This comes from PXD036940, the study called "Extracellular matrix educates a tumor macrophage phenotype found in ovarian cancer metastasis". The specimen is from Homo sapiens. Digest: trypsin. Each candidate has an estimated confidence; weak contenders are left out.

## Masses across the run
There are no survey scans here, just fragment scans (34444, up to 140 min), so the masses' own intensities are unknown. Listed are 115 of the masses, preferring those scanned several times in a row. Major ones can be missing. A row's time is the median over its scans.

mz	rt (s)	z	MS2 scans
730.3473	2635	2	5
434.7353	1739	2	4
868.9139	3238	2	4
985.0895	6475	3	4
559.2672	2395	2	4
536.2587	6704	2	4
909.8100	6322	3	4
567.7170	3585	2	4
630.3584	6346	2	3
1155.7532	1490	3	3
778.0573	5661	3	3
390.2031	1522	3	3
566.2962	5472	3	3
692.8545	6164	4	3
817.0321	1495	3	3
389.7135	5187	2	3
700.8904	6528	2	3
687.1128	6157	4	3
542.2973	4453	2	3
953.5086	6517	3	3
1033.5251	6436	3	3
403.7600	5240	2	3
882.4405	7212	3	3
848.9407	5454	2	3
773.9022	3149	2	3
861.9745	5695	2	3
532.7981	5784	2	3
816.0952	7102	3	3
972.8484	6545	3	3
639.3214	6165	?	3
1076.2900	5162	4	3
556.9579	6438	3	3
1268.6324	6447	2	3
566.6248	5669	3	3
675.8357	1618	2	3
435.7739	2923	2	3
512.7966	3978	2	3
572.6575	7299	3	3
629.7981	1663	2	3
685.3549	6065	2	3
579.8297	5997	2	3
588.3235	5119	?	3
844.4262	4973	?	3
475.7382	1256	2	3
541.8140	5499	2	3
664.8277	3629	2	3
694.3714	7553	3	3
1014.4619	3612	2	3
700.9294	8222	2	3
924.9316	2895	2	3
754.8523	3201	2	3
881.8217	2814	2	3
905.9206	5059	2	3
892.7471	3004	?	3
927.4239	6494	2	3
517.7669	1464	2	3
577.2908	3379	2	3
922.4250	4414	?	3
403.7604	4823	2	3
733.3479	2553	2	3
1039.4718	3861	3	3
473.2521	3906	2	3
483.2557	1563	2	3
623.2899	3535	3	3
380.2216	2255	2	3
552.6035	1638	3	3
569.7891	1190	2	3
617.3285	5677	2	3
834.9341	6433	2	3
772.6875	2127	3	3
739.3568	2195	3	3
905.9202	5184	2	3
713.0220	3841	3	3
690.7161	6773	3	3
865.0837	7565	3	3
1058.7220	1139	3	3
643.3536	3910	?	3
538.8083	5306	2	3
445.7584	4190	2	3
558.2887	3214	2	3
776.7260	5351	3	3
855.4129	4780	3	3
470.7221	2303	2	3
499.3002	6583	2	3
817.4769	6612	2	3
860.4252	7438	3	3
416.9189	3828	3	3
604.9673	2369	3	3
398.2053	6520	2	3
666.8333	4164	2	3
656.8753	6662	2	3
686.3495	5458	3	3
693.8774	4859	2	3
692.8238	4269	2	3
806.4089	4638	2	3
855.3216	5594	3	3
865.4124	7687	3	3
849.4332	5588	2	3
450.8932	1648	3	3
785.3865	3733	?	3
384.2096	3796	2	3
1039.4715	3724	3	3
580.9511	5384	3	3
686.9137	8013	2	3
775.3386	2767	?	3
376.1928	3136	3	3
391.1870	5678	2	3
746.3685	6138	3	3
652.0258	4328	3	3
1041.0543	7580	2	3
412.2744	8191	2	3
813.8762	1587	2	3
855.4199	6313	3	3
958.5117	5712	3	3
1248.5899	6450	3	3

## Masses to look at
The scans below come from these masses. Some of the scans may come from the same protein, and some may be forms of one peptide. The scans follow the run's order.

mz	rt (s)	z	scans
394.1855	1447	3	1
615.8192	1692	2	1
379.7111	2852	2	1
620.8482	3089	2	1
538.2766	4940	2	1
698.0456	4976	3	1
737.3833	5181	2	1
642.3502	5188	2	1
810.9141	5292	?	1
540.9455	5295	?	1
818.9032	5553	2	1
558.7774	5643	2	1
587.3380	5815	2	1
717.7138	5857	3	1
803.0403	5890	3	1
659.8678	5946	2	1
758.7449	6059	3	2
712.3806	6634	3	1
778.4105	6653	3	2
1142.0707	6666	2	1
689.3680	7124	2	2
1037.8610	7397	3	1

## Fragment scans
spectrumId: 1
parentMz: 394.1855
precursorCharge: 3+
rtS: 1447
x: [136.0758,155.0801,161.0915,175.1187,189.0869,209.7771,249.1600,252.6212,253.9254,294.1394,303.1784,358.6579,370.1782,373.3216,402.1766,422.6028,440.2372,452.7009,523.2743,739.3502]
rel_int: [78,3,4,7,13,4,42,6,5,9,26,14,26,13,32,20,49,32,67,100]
Labelled peaks: 175.1187 y1 +R | 303.1784 y3 +GA | 440.2372 y4 +H | 294.1394 y5^2 +M(ox) | 358.6579 y6^2 +E | 402.1766 y7^2 +S | 452.7009 y8^2 +T | 523.2743 y5-CH4SO | 739.3502 y7-CH4SO | 370.1782 y7-CH4SO^2 | 249.1600 a2 | 161.0915 TS-CO internal | 189.0869 TS internal | 136.0758 immonium Y
Peptide call: YLTSEM(ox)HGAR [0.99]
Source protein: von Willebrand factor (VWF, P04275)

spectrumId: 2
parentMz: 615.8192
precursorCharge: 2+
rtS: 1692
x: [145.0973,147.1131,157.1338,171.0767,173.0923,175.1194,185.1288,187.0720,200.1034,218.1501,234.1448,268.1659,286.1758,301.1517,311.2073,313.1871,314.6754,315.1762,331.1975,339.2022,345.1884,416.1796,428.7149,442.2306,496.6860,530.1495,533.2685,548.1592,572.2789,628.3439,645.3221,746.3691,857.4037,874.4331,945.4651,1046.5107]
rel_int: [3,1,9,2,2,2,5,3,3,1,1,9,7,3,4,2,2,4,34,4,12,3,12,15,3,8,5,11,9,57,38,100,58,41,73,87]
Labelled peaks: 147.1131 y1 +K | 234.1448 y2 +S | 331.1975 y3 +P | 645.3221 y6 +GEQ | 746.3691 y7 +T | 874.4331 y8 +Q | 945.4651 y9 +A | 1046.5107 y10 +T | 185.1288 b2 +AL | 286.1758 b3 +T | 313.1871 y3-H2O | 442.2306 y4-NH3 | 857.4037 y8-NH3 | 428.7149 y8-H2O^2 | 268.1659 b3-H2O | 339.2022 b4-H2O | 157.1338 a2 | 145.0973 TA-CO internal | 173.0923 TA internal | 187.0720 GE internal | 200.1034 AQ internal | 301.1517 TAQ internal | 416.1796 QTGE internal
Peptide call: ALTAQTGEQPSK [0.99]
Source protein: Protein 4.2 (EPB42, P16452)

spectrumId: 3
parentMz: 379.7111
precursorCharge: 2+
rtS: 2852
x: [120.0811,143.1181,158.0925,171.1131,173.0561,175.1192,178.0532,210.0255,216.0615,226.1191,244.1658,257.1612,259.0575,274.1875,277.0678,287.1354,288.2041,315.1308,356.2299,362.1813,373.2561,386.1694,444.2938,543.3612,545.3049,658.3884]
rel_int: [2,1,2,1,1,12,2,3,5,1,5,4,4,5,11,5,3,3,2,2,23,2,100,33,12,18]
Labelled peaks: 175.1192 y1 +R | 274.1875 y2 +V | 373.2561 y3 +V | 444.2938 y4 +A | 543.3612 y5 +V | 658.3884 y6 +D | 216.0615 b2 +(carb)-GD | 315.1308 b3 +V | 386.1694 b4 +A | 158.0925 y1-NH3 | 257.1612 y2-NH3 | 356.2299 y3-NH3 | 287.1354 a3 | 143.1181 VA-CO internal | 171.1131 VA internal
Peptide call: (carb)-GDVAVVR [0.90]
Source protein: Trifunctional enzyme subunit alpha, mitochondrial (HADHA, P40939)

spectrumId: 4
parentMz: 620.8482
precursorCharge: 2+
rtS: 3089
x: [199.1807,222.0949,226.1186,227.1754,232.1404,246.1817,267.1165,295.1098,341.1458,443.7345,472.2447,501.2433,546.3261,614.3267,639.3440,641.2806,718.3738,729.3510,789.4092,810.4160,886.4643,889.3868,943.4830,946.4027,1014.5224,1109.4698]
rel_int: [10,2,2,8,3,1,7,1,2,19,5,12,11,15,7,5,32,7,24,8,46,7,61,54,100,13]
Labelled peaks: 246.1817 y2 +VK | 546.3261 y5 +SNV | 718.3738 y7 +GD | 789.4092 y8 +A | 886.4643 y9 +P | 443.7345 y9^2 | 943.4830 y10 +G | 472.2447 y10^2 | 1014.5224 y11 +A | 227.1754 b2 +IL | 199.1807 a2 | 226.1186 AGP internal | 341.1458 PAGD internal
Peptide call: ILAGPAGDSNVVK [0.99]
Source protein: von Willebrand factor (VWF, P04275)

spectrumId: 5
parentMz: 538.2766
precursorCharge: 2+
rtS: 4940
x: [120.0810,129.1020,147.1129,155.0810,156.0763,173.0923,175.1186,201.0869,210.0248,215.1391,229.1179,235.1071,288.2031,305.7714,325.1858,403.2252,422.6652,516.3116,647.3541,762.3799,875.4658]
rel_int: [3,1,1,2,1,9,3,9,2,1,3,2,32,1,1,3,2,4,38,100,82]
Labelled peaks: 175.1186 y1 +R | 288.2031 y2 +I | 403.2252 y3 +D | 516.3116 y4 +L | 647.3541 y5 +M | 762.3799 y6 +D | 875.4658 y7 +I | 201.0869 b2 +AE | 173.0923 a2 | 229.1179 ID internal
Peptide call: AEIDMLDIR [0.99]
Source protein: Annexin A4 (ANXA4, P09525)

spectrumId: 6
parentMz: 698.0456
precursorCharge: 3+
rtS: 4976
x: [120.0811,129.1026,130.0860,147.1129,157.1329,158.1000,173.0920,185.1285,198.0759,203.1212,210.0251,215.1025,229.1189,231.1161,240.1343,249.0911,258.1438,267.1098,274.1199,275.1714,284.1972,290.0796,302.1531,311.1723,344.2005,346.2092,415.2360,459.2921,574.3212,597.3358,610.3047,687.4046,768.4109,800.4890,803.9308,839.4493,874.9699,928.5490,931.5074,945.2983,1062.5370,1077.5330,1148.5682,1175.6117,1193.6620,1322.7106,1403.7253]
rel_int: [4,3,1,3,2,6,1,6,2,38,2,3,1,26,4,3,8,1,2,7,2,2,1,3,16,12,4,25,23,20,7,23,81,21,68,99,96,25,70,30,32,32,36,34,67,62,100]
Labelled peaks: 147.1129 y1 +K | 275.1714 y2 +Q | 346.2092 y3 +A | 459.2921 y4 +L | 574.3212 y5 +D | 687.4046 y6 +L | 800.4890 y7 +L | 928.5490 y8 +Q | 1193.6620 y10 +HQ | 597.3358 y10^2 | 1322.7106 y11 +E | 768.4109 y14^2 +GGV | 803.9308 y15^2 +A | 839.4493 y16^2 +A | 874.9699 y17^2 +A | 931.5074 y18^2 +L | 231.1161 b2 +MV | 344.2005 b3 +L | 415.2360 b4 +A | 129.1026 y1-H2O | 130.0860 y1-NH3 | 258.1438 y2-NH3 | 203.1212 a2 | 157.1329 LA-CO internal | 185.1285 LA internal | 229.1189 VE internal | 267.1098 EH internal | 284.1972 VLA internal
Peptide call: MVLAAAGGVEHQQLLDLAQK [0.99]
Source protein: Cytochrome b-c1 complex subunit 1, mitochondrial (UQCRC1, P31930)

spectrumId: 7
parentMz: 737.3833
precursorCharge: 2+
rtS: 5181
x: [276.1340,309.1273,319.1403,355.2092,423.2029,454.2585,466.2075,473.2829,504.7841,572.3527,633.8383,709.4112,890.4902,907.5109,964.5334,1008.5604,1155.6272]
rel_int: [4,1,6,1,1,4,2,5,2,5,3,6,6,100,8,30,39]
Labelled peaks: 473.2829 y4 | 572.3527 y5 +V | 709.4112 y6 +H | 355.2092 y6^2 | 907.5109 y8 +PT | 454.2585 y8^2 | 1008.5604 y9 +T | 504.7841 y9^2 | 1155.6272 y10 +F | 319.1403 b2 +(carb)-FQ | 466.2075 b3 +F | 890.4902 y8-NH3 | 633.8383 y11-NH3^2 | 276.1340 QF internal
Peptide call: (carb)-FQFTPTHVGLQR [0.85]
Source protein: Protein 4.2 (EPB42, P16452)

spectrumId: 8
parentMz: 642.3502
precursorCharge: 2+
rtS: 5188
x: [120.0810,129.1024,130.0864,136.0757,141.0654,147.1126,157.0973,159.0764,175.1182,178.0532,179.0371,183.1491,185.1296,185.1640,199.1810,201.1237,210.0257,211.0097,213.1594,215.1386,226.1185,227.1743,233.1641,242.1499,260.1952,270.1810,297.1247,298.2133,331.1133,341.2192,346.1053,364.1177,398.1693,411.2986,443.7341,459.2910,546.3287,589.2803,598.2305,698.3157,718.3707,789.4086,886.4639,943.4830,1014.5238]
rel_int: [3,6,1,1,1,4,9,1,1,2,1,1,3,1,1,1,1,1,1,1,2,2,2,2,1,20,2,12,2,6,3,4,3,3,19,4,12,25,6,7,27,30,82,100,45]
Relative to scan 4, this peptide measures about 43.00 Da heavier. The peaks in common include scan 4's y5, y7, y8, y9, y9^2, y10 and y11. Moved by the same mass: that scan's b2 to 270.1810.
Labelled peaks: 147.1126 y1 +K | 459.2910 y4 +NVV | 546.3287 y5 +S | 718.3707 y7 +GD | 789.4086 y8 +A | 886.4639 y9 +P | 443.7341 y9^2 | 943.4830 y10 +G | 1014.5238 y11 +A | 157.0973 b1 +(carb)-I | 270.1810 b2 +L | 341.2192 b3 +A | 130.0864 y1-NH3 | 129.1024 a1 | 185.1296 LA internal | 226.1185 AGP internal | 242.1499 LAG internal
Peptide call: (carb)-ILAGPAGDSNVVK [0.85]
Source protein: von Willebrand factor (VWF, P04275)

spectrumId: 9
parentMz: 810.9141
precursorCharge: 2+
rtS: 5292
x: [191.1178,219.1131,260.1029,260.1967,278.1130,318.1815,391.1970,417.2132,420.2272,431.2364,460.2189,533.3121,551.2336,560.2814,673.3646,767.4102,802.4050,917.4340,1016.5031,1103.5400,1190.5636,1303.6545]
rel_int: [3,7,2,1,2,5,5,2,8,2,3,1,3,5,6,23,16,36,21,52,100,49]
Labelled peaks: 431.2364 y3 +QQR | 560.2814 y4 +E | 673.3646 y5 +L | 802.4050 y6 +E | 917.4340 y7 +D | 1016.5031 y8 +V | 1103.5400 y9 +S | 1190.5636 y10 +S | 1303.6545 y11 +L | 219.1131 b2 +AF | 318.1815 b3 +V | 191.1178 a2
Peptide call: AFVLSSVDELEQQR [0.99]
Source protein: von Willebrand factor (VWF, P04275)

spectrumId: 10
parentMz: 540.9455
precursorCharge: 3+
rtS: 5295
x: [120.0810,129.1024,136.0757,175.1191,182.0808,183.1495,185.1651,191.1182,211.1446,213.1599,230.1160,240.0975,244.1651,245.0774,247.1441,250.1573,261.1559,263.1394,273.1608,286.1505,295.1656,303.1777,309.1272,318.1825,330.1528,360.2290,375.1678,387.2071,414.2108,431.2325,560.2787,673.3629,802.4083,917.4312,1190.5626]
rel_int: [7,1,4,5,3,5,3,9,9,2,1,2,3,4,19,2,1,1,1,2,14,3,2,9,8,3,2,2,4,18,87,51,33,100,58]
Same neutral mass as scan 9, at another charge and at about the same time. The peaks in common include scan 9's b3, y3, y4, y5, y6, y7 and y10.
Labelled peaks: 175.1191 y1 +R | 303.1777 y2 +Q | 431.2325 y3 +Q | 560.2787 y4 +E | 673.3629 y5 +L | 802.4083 y6 +E | 917.4312 y7 +D | 1190.5626 y10 +SSV | 318.1825 b3 +AFV | 286.1505 y2-NH3 | 414.2108 y3-NH3 | 191.1182 a2 | 185.1651 VL-CO internal | 213.1599 VL internal | 245.0774 DE internal | 247.1441 FV internal | 360.2290 FVL internal | 120.0810 immonium F
Peptide call: AFVLSSVDELEQQR [0.99]
Source protein: von Willebrand factor (VWF, P04275)

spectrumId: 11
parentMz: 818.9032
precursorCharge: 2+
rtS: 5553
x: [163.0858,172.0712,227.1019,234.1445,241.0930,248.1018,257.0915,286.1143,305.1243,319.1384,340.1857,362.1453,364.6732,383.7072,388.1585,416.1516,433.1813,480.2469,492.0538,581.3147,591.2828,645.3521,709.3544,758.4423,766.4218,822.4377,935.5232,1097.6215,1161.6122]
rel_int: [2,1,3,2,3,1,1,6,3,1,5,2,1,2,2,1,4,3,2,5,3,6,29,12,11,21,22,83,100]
Labelled peaks: 234.1445 y2 +SK | 480.2469 y4 +M(ox)V | 709.3544 y6 +TQ | 822.4377 y7 +L | 935.5232 y8 +L | 1161.6122 y10 +PE | 581.3147 y10^2 | 248.1018 b2 +(carb)-FG | 305.1243 b3 +G | 362.1453 b4 +G | 591.2828 y5-NH3 | 645.3521 y6-CH4SO | 758.4423 y7-CH4SO | 1097.6215 y10-CH4SO | 163.0858 a1 | 172.0712 GN internal | 227.1019 PE internal | 286.1143 GGGN internal | 340.1857 PEL internal
Peptide call: (carb)-FGGGNPELLTQM(ox)VSK [0.85]
Source protein: Trifunctional enzyme subunit alpha, mitochondrial (HADHA, P40939)

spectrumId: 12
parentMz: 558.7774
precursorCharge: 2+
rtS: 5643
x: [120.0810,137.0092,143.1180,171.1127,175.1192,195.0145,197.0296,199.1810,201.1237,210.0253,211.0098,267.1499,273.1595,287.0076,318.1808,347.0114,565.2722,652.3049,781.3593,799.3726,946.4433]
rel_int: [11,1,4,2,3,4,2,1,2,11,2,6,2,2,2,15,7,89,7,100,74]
Labelled peaks: 175.1192 y1 +R | 565.2722 y4 +NFE | 652.3049 y5 +S | 799.3726 y6 +F | 946.4433 y7 +F | 171.1127 b2 +GL | 318.1808 b3 +F | 781.3593 y6-H2O | 143.1180 a2 | 120.0810 immonium F
Peptide call: GLFFSNFER [0.99]
Source protein: Protein 4.2 (EPB42, P16452)

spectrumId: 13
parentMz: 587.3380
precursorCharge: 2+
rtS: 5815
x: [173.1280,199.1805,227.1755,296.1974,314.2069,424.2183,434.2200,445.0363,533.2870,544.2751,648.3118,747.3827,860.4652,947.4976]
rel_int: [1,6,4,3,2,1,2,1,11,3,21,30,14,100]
Labelled peaks: 434.2200 y3 +MQR | 533.2870 y4 +V | 648.3118 y5 +D | 747.3827 y6 +V | 860.4652 y7 +L | 947.4976 y8 +S | 227.1755 b2 +LL | 314.2069 b3 +S | 296.1974 b3-H2O | 199.1805 a2
Peptide call: LLSLVDVMQR [0.99]
Source protein: von Willebrand factor (VWF, P04275)

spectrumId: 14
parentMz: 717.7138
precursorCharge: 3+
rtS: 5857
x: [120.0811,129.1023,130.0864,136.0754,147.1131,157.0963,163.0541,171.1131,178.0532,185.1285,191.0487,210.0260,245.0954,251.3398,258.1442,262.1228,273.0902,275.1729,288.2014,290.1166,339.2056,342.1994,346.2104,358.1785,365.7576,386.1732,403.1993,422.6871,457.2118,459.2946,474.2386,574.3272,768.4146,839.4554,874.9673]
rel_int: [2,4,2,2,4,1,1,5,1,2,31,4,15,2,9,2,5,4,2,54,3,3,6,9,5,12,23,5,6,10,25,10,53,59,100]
Compared with scan 6, this peptide measures about 59.00 Da heavier. The peaks in common include scan 6's y1, y2, y3, y4, y5, y14^2, y16^2 and y17^2. Shifted by that mass: scan 6's b2 to 290.1166, b3 to 403.1993, b4 to 474.2386.
Labelled peaks: 147.1131 y1 +K | 275.1729 y2 +Q | 346.2104 y3 +A | 459.2946 y4 +L | 574.3272 y5 +D | 768.4146 y14^2 | 839.4554 y16^2 +AA | 874.9673 y17^2 +A | 191.0487 b1 +(carb)-M(ox) | 290.1166 b2 +V | 403.1993 b3 +L | 474.2386 b4 +A | 129.1023 y1-H2O | 130.0864 y1-NH3 | 258.1442 y2-NH3 | 339.2056 b3-CH4SO | 163.0541 a1 | 262.1228 a2 | 157.0963 GV internal | 185.1285 LA internal
Peptide call: (carb)-M(ox)VLAAAGGVEHQQLLDLAQK [0.90]
Source protein: Cytochrome b-c1 complex subunit 1, mitochondrial (UQCRC1, P31930)

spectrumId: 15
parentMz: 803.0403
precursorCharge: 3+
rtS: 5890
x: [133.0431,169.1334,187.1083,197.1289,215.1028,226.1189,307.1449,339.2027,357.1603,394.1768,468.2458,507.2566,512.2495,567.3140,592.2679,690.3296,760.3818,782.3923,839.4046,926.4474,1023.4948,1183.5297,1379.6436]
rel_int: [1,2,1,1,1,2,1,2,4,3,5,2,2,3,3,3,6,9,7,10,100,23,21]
Labelled peaks: 307.1449 y2 +C(cam)K | 394.1768 y3 +S | 507.2566 y4 +L | 782.3923 y6 +FQ | 839.4046 y7 +G | 926.4474 y8 +S | 1023.4948 y9 +P | 512.2495 y9^2 | 1183.5297 y10 +C(cam) | 592.2679 y10^2 | 1379.6436 y12 +PV | 690.3296 y12^2 | 215.1028 b2 +N(deam)V | 187.1083 a2 | 169.1334 VP-CO internal | 197.1289 VP internal | 226.1189 PQ internal | 339.2027 PQL internal | 357.1603 PVC(cam) internal | 468.2458 PQLE internal | 567.3140 PQLEV internal | 133.0431 immonium C(cam)
Peptide call: N(deam)VSC(cam)PQLEVPVC(cam)PSGFQLSC(cam)K [0.90]
Source protein: von Willebrand factor (VWF, P04275)

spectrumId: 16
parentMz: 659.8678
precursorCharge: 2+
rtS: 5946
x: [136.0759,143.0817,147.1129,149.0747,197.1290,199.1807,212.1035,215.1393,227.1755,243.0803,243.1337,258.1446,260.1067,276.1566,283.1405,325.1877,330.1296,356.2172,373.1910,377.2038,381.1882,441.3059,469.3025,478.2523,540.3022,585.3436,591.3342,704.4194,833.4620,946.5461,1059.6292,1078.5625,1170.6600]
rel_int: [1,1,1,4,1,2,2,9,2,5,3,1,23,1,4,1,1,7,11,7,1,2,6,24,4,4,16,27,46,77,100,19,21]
Labelled peaks: 147.1129 y1 +K | 276.1566 y2 +E | 377.2038 y3 +T | 478.2523 y4 +T | 591.3342 y5 +I | 704.4194 y6 +I | 833.4620 y7 +E | 946.5461 y8 +L | 1059.6292 y9 +L | 260.1067 b2 +MQ | 373.1910 b3 +L | 258.1446 y2-H2O | 1170.6600 y10-NH3 | 585.3436 y10-H2O^2 | 243.0803 b2-NH3 | 197.1290 IT-H2O internal | 199.1807 LL-CO internal | 215.1393 IT internal | 227.1755 LL internal | 243.1337 LE internal | 356.2172 LLE internal | 469.3025 LLEI internal
Peptide call: MQLLEIITTEK [0.99]
Source protein: Trifunctional enzyme subunit alpha, mitochondrial (HADHA, P40939)

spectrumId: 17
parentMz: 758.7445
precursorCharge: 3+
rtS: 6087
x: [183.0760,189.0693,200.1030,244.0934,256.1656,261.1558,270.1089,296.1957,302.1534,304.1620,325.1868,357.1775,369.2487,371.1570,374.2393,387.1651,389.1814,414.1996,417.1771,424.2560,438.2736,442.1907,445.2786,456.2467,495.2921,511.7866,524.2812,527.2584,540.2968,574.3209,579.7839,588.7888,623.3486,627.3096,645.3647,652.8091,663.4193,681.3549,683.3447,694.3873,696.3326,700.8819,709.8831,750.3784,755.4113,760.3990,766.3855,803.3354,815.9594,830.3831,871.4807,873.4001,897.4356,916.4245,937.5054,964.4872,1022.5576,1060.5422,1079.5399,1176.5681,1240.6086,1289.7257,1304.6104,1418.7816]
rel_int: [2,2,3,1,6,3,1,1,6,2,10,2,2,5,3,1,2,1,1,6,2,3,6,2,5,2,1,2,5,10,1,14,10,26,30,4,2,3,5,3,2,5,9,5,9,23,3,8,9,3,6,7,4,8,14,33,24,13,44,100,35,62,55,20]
Labelled peaks: 304.1620 y2 +ER | 627.3096 y5 +PPE | 755.4113 y6 +K | 1022.5576 y9 +PGL | 511.7866 y9^2 | 540.2968 y10^2 +G | 1289.7257 y12 +PL | 645.3647 y12^2 | 709.8831 y13^2 +E | 815.9594 y15^2 +LV | 937.5054 y17^2 +DQ | 189.0693 b2 +MG | 302.1534 b3 +L | 700.8819 y13-H2O^2 | 871.4807 y16-NH3^2 | 325.1868 LGPG internal | 357.1775 DQL internal | 456.2467 LVDQ internal
Peptide call: MGLVDQLVEPLGPGLKPPEER [0.99]
Source protein: Trifunctional enzyme subunit alpha, mitochondrial (HADHA, P40939)

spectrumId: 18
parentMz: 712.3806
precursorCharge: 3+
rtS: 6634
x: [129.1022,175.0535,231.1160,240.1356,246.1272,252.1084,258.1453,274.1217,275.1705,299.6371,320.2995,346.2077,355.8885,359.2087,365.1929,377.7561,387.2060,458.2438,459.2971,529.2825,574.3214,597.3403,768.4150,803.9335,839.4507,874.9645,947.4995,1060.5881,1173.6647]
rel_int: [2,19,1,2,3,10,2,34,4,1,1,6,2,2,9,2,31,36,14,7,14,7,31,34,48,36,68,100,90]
Against scan 14, this peptide measures about 16.00 Da lighter. Recurring here: scan 14's y2, y3, y4, y5, y14^2, y16^2 and y17^2. Shifted by that mass: scan 14's b1 to 175.0535, b2 to 274.1217, b3 to 387.2060, b4 to 458.2438.
Labelled peaks: 275.1705 y2 +QK | 346.2077 y3 +A | 459.2971 y4 +L | 574.3214 y5 +D | 597.3403 y10^2 | 768.4150 y14^2 | 803.9335 y15^2 +A | 839.4507 y16^2 +A | 874.9645 y17^2 +A | 175.0535 b1 +(carb)-M | 274.1217 b2 +V | 387.2060 b3 +L | 458.2438 b4 +A | 529.2825 b5 +A | 129.1022 y1-H2O | 258.1453 y2-NH3 | 246.1272 a2 | 359.2087 a3
Peptide call: (carb)-MVLAAAGGVEHQQLLDLAQK [0.90]
Source protein: Cytochrome b-c1 complex subunit 1, mitochondrial (UQCRC1, P31930)

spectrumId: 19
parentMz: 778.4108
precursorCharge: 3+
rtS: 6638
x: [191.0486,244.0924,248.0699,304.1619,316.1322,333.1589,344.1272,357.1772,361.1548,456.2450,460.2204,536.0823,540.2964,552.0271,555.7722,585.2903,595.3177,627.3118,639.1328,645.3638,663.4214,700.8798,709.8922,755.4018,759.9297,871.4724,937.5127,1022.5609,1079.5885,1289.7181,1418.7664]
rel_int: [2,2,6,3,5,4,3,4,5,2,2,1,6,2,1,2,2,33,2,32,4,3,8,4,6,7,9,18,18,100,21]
Compared with scan 17, the neutral mass is about 59.00 Da heavier. Recurring here: that scan's y5, y6, y9, y10^2, y12, y12^2, y13^2 and y17^2. Shifted by that mass: that scan's b2 to 248.0699, b3 to 361.1548.
Labelled peaks: 304.1619 y2 +ER | 627.3118 y5 +PPE | 755.4018 y6 +K | 1022.5609 y9 +PGL | 1079.5885 y10 +G | 540.2964 y10^2 | 1289.7181 y12 +PL | 645.3638 y12^2 | 1418.7664 y13 +E | 709.8922 y13^2 | 937.5127 y17^2 | 191.0486 b1 +(carb)-M(ox) | 248.0699 b2 +G | 361.1548 b3 +L | 460.2204 b4 +V | 700.8798 y13-H2O^2 | 871.4724 y16-NH3^2 | 333.1589 a3 | 244.0924 DQ internal | 357.1772 DQL internal | 456.2450 LVDQ internal
Peptide call: (carb)-M(ox)GLVDQLVEPLGPGLKPPEER [0.90]
Source protein: Trifunctional enzyme subunit alpha, mitochondrial (HADHA, P40939)

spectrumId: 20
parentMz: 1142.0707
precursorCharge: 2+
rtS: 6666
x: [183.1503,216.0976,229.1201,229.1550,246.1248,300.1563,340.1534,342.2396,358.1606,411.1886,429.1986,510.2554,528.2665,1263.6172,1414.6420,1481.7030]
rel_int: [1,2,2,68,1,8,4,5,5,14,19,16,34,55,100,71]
Labelled peaks: 229.1550 y2 +PI | 342.2396 y3 +L | 229.1201 b2 +EV | 358.1606 b3 +E | 429.1986 b4 +A | 528.2665 b5 +V | 1263.6172 b11 | 1481.7030 b13 +FA | 340.1534 b3-H2O | 411.1886 b4-H2O | 510.2554 b5-H2O | 216.0976 NT internal | 300.1563 VEA internal
Peptide call: EVEAVIPDHC(cam)IFASNTSALPI [0.90]
Source protein: Trifunctional enzyme subunit alpha, mitochondrial (HADHA, P40939)

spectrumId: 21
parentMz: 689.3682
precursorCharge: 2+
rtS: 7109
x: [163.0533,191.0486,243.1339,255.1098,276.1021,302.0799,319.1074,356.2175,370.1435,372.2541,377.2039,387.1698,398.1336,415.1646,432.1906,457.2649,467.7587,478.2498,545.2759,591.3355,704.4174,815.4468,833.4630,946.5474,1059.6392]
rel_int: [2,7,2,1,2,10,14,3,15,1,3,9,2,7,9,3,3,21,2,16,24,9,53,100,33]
Against scan 16, the neutral mass is about 59.00 Da heavier. Shared peaks include scan 16's y3, y4, y5, y6, y7, y8 and y9. Shifted by that mass: that scan's b2 to 319.1074, b3 to 432.1906.
Labelled peaks: 377.2039 y3 +TEK | 478.2498 y4 +T | 591.3355 y5 +I | 704.4174 y6 +I | 833.4630 y7 +E | 946.5474 y8 +L | 1059.6392 y9 +L | 191.0486 b1 +(carb)-M(ox) | 319.1074 b2 +Q | 432.1906 b3 +L | 545.2759 b4 +L | 815.4468 y7-H2O | 255.1098 b2-CH4SO | 302.0799 b2-NH3 | 415.1646 b3-NH3 | 163.0533 a1 | 243.1339 LE internal | 356.2175 LLE internal | 457.2649 EIIT internal
Peptide call: (carb)-M(ox)QLLEIITTEK [0.85]
Source protein: Trifunctional enzyme subunit alpha, mitochondrial (HADHA, P40939)

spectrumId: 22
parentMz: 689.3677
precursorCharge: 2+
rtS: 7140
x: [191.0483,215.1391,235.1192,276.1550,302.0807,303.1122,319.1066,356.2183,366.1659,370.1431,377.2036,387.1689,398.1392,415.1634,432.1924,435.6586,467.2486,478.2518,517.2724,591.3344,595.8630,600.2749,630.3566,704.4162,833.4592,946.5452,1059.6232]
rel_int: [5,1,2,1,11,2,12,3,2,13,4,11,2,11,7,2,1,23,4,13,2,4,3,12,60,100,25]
Same precursor as scan 21. Recurring here: that scan's b3, y3, y4, y5, y6, y7, y8 and y9.
Labelled peaks: 276.1550 y2 +EK | 377.2036 y3 +T | 478.2518 y4 +T | 591.3344 y5 +I | 704.4162 y6 +I | 833.4592 y7 +E | 946.5452 y8 +L | 1059.6232 y9 +L | 191.0483 b1 +(carb)-M(ox) | 319.1066 b2 +Q | 432.1924 b3 +L | 302.0807 b2-NH3 | 415.1634 b3-NH3 | 215.1391 IT internal | 356.2183 LLE internal
Peptide call: (carb)-M(ox)QLLEIITTEK [0.85]
Source protein: Trifunctional enzyme subunit alpha, mitochondrial (HADHA, P40939)

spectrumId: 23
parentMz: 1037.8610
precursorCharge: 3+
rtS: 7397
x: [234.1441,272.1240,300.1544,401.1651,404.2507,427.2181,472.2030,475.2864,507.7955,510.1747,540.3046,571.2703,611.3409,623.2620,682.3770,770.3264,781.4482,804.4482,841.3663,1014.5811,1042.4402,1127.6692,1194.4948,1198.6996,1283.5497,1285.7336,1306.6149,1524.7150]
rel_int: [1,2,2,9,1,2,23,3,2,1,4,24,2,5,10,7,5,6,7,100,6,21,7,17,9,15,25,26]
Labelled peaks: 234.1441 y2 +SK | 404.2507 y4 +AV | 475.2864 y5 +A | 804.4482 y8 +SEI | 1014.5811 y10 +PI | 507.7955 y10^2 | 1127.6692 y11 +L | 1198.6996 y12 +A | 1285.7336 y13 +S | 272.1240 b2 +(carb)-EV | 401.1651 b3 +E | 472.2030 b4 +A | 571.2703 b5 +V | 1306.6149 b11 | 1524.7150 b13 +FA | 300.1544 VEA internal | 427.2181 PISE internal | 510.1747 PDHC(cam) internal | 540.3046 PISEI internal | 611.3409 PISEIA internal | 623.2620 PDHC(cam)I internal | 770.3264 PDHC(cam)IF internal
Peptide call: (carb)-EVEAVIPDHC(cam)IFASNTSALPISEIAAVSK [0.90]
Source protein: Trifunctional enzyme subunit alpha, mitochondrial (HADHA, P40939)

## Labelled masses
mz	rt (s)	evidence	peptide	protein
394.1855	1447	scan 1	YLTSEM(ox)HGAR	VWF
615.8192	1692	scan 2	ALTAQTGEQPSK	EPB42
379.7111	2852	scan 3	(carb)-GDVAVVR	HADHA
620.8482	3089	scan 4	ILAGPAGDSNVVK	VWF
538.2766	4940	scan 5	AEIDMLDIR	ANXA4
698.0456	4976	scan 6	MVLAAAGGVEHQQLLDLAQK	UQCRC1
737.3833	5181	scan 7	(carb)-FQFTPTHVGLQR	EPB42
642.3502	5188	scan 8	(carb)-ILAGPAGDSNVVK	VWF
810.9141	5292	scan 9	AFVLSSVDELEQQR	VWF
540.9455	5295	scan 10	AFVLSSVDELEQQR	VWF
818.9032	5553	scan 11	(carb)-FGGGNPELLTQM(ox)VSK	HADHA
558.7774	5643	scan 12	GLFFSNFER	EPB42
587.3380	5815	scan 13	LLSLVDVMQR	VWF
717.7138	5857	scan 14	(carb)-M(ox)VLAAAGGVEHQQLLDLAQK	UQCRC1
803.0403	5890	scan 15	N(deam)VSC(cam)PQLEVPVC(cam)PSGFQLSC(cam)K	VWF
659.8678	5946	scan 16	MQLLEIITTEK	HADHA
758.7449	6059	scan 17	MGLVDQLVEPLGPGLKPPEER	HADHA
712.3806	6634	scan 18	(carb)-MVLAAAGGVEHQQLLDLAQK	UQCRC1
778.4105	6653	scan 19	(carb)-M(ox)GLVDQLVEPLGPGLKPPEER	HADHA
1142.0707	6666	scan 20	EVEAVIPDHC(cam)IFASNTSALPI	HADHA
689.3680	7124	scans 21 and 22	(carb)-M(ox)QLLEIITTEK	HADHA
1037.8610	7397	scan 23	(carb)-EVEAVIPDHC(cam)IFASNTSALPISEIAAVSK	HADHA

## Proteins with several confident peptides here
- Scans 1, 4, 8, 9, 10, 13 and 15: 5 peptides of von Willebrand factor (VWF, P04275). These scans cover residues 1437-1450, 1754-1763, 1780-1789, 1838-1850 and 2546-2566 of its 2813 residues.
- Scans 2, 7 and 12: 3 peptides of Protein 4.2 (EPB42, P16452). These scans cover residues 60-71, 546-554 and 652-663 of its 691 residues.
- Scans 3, 11, 16, 17, 19, 20, 21, 22 and 23: 6 peptides of Trifunctional enzyme subunit alpha, mitochondrial (HADHA, P40939). These scans cover residues 47-53, 215-235, 461-489, 506-516 and 611-625 of its 763 residues.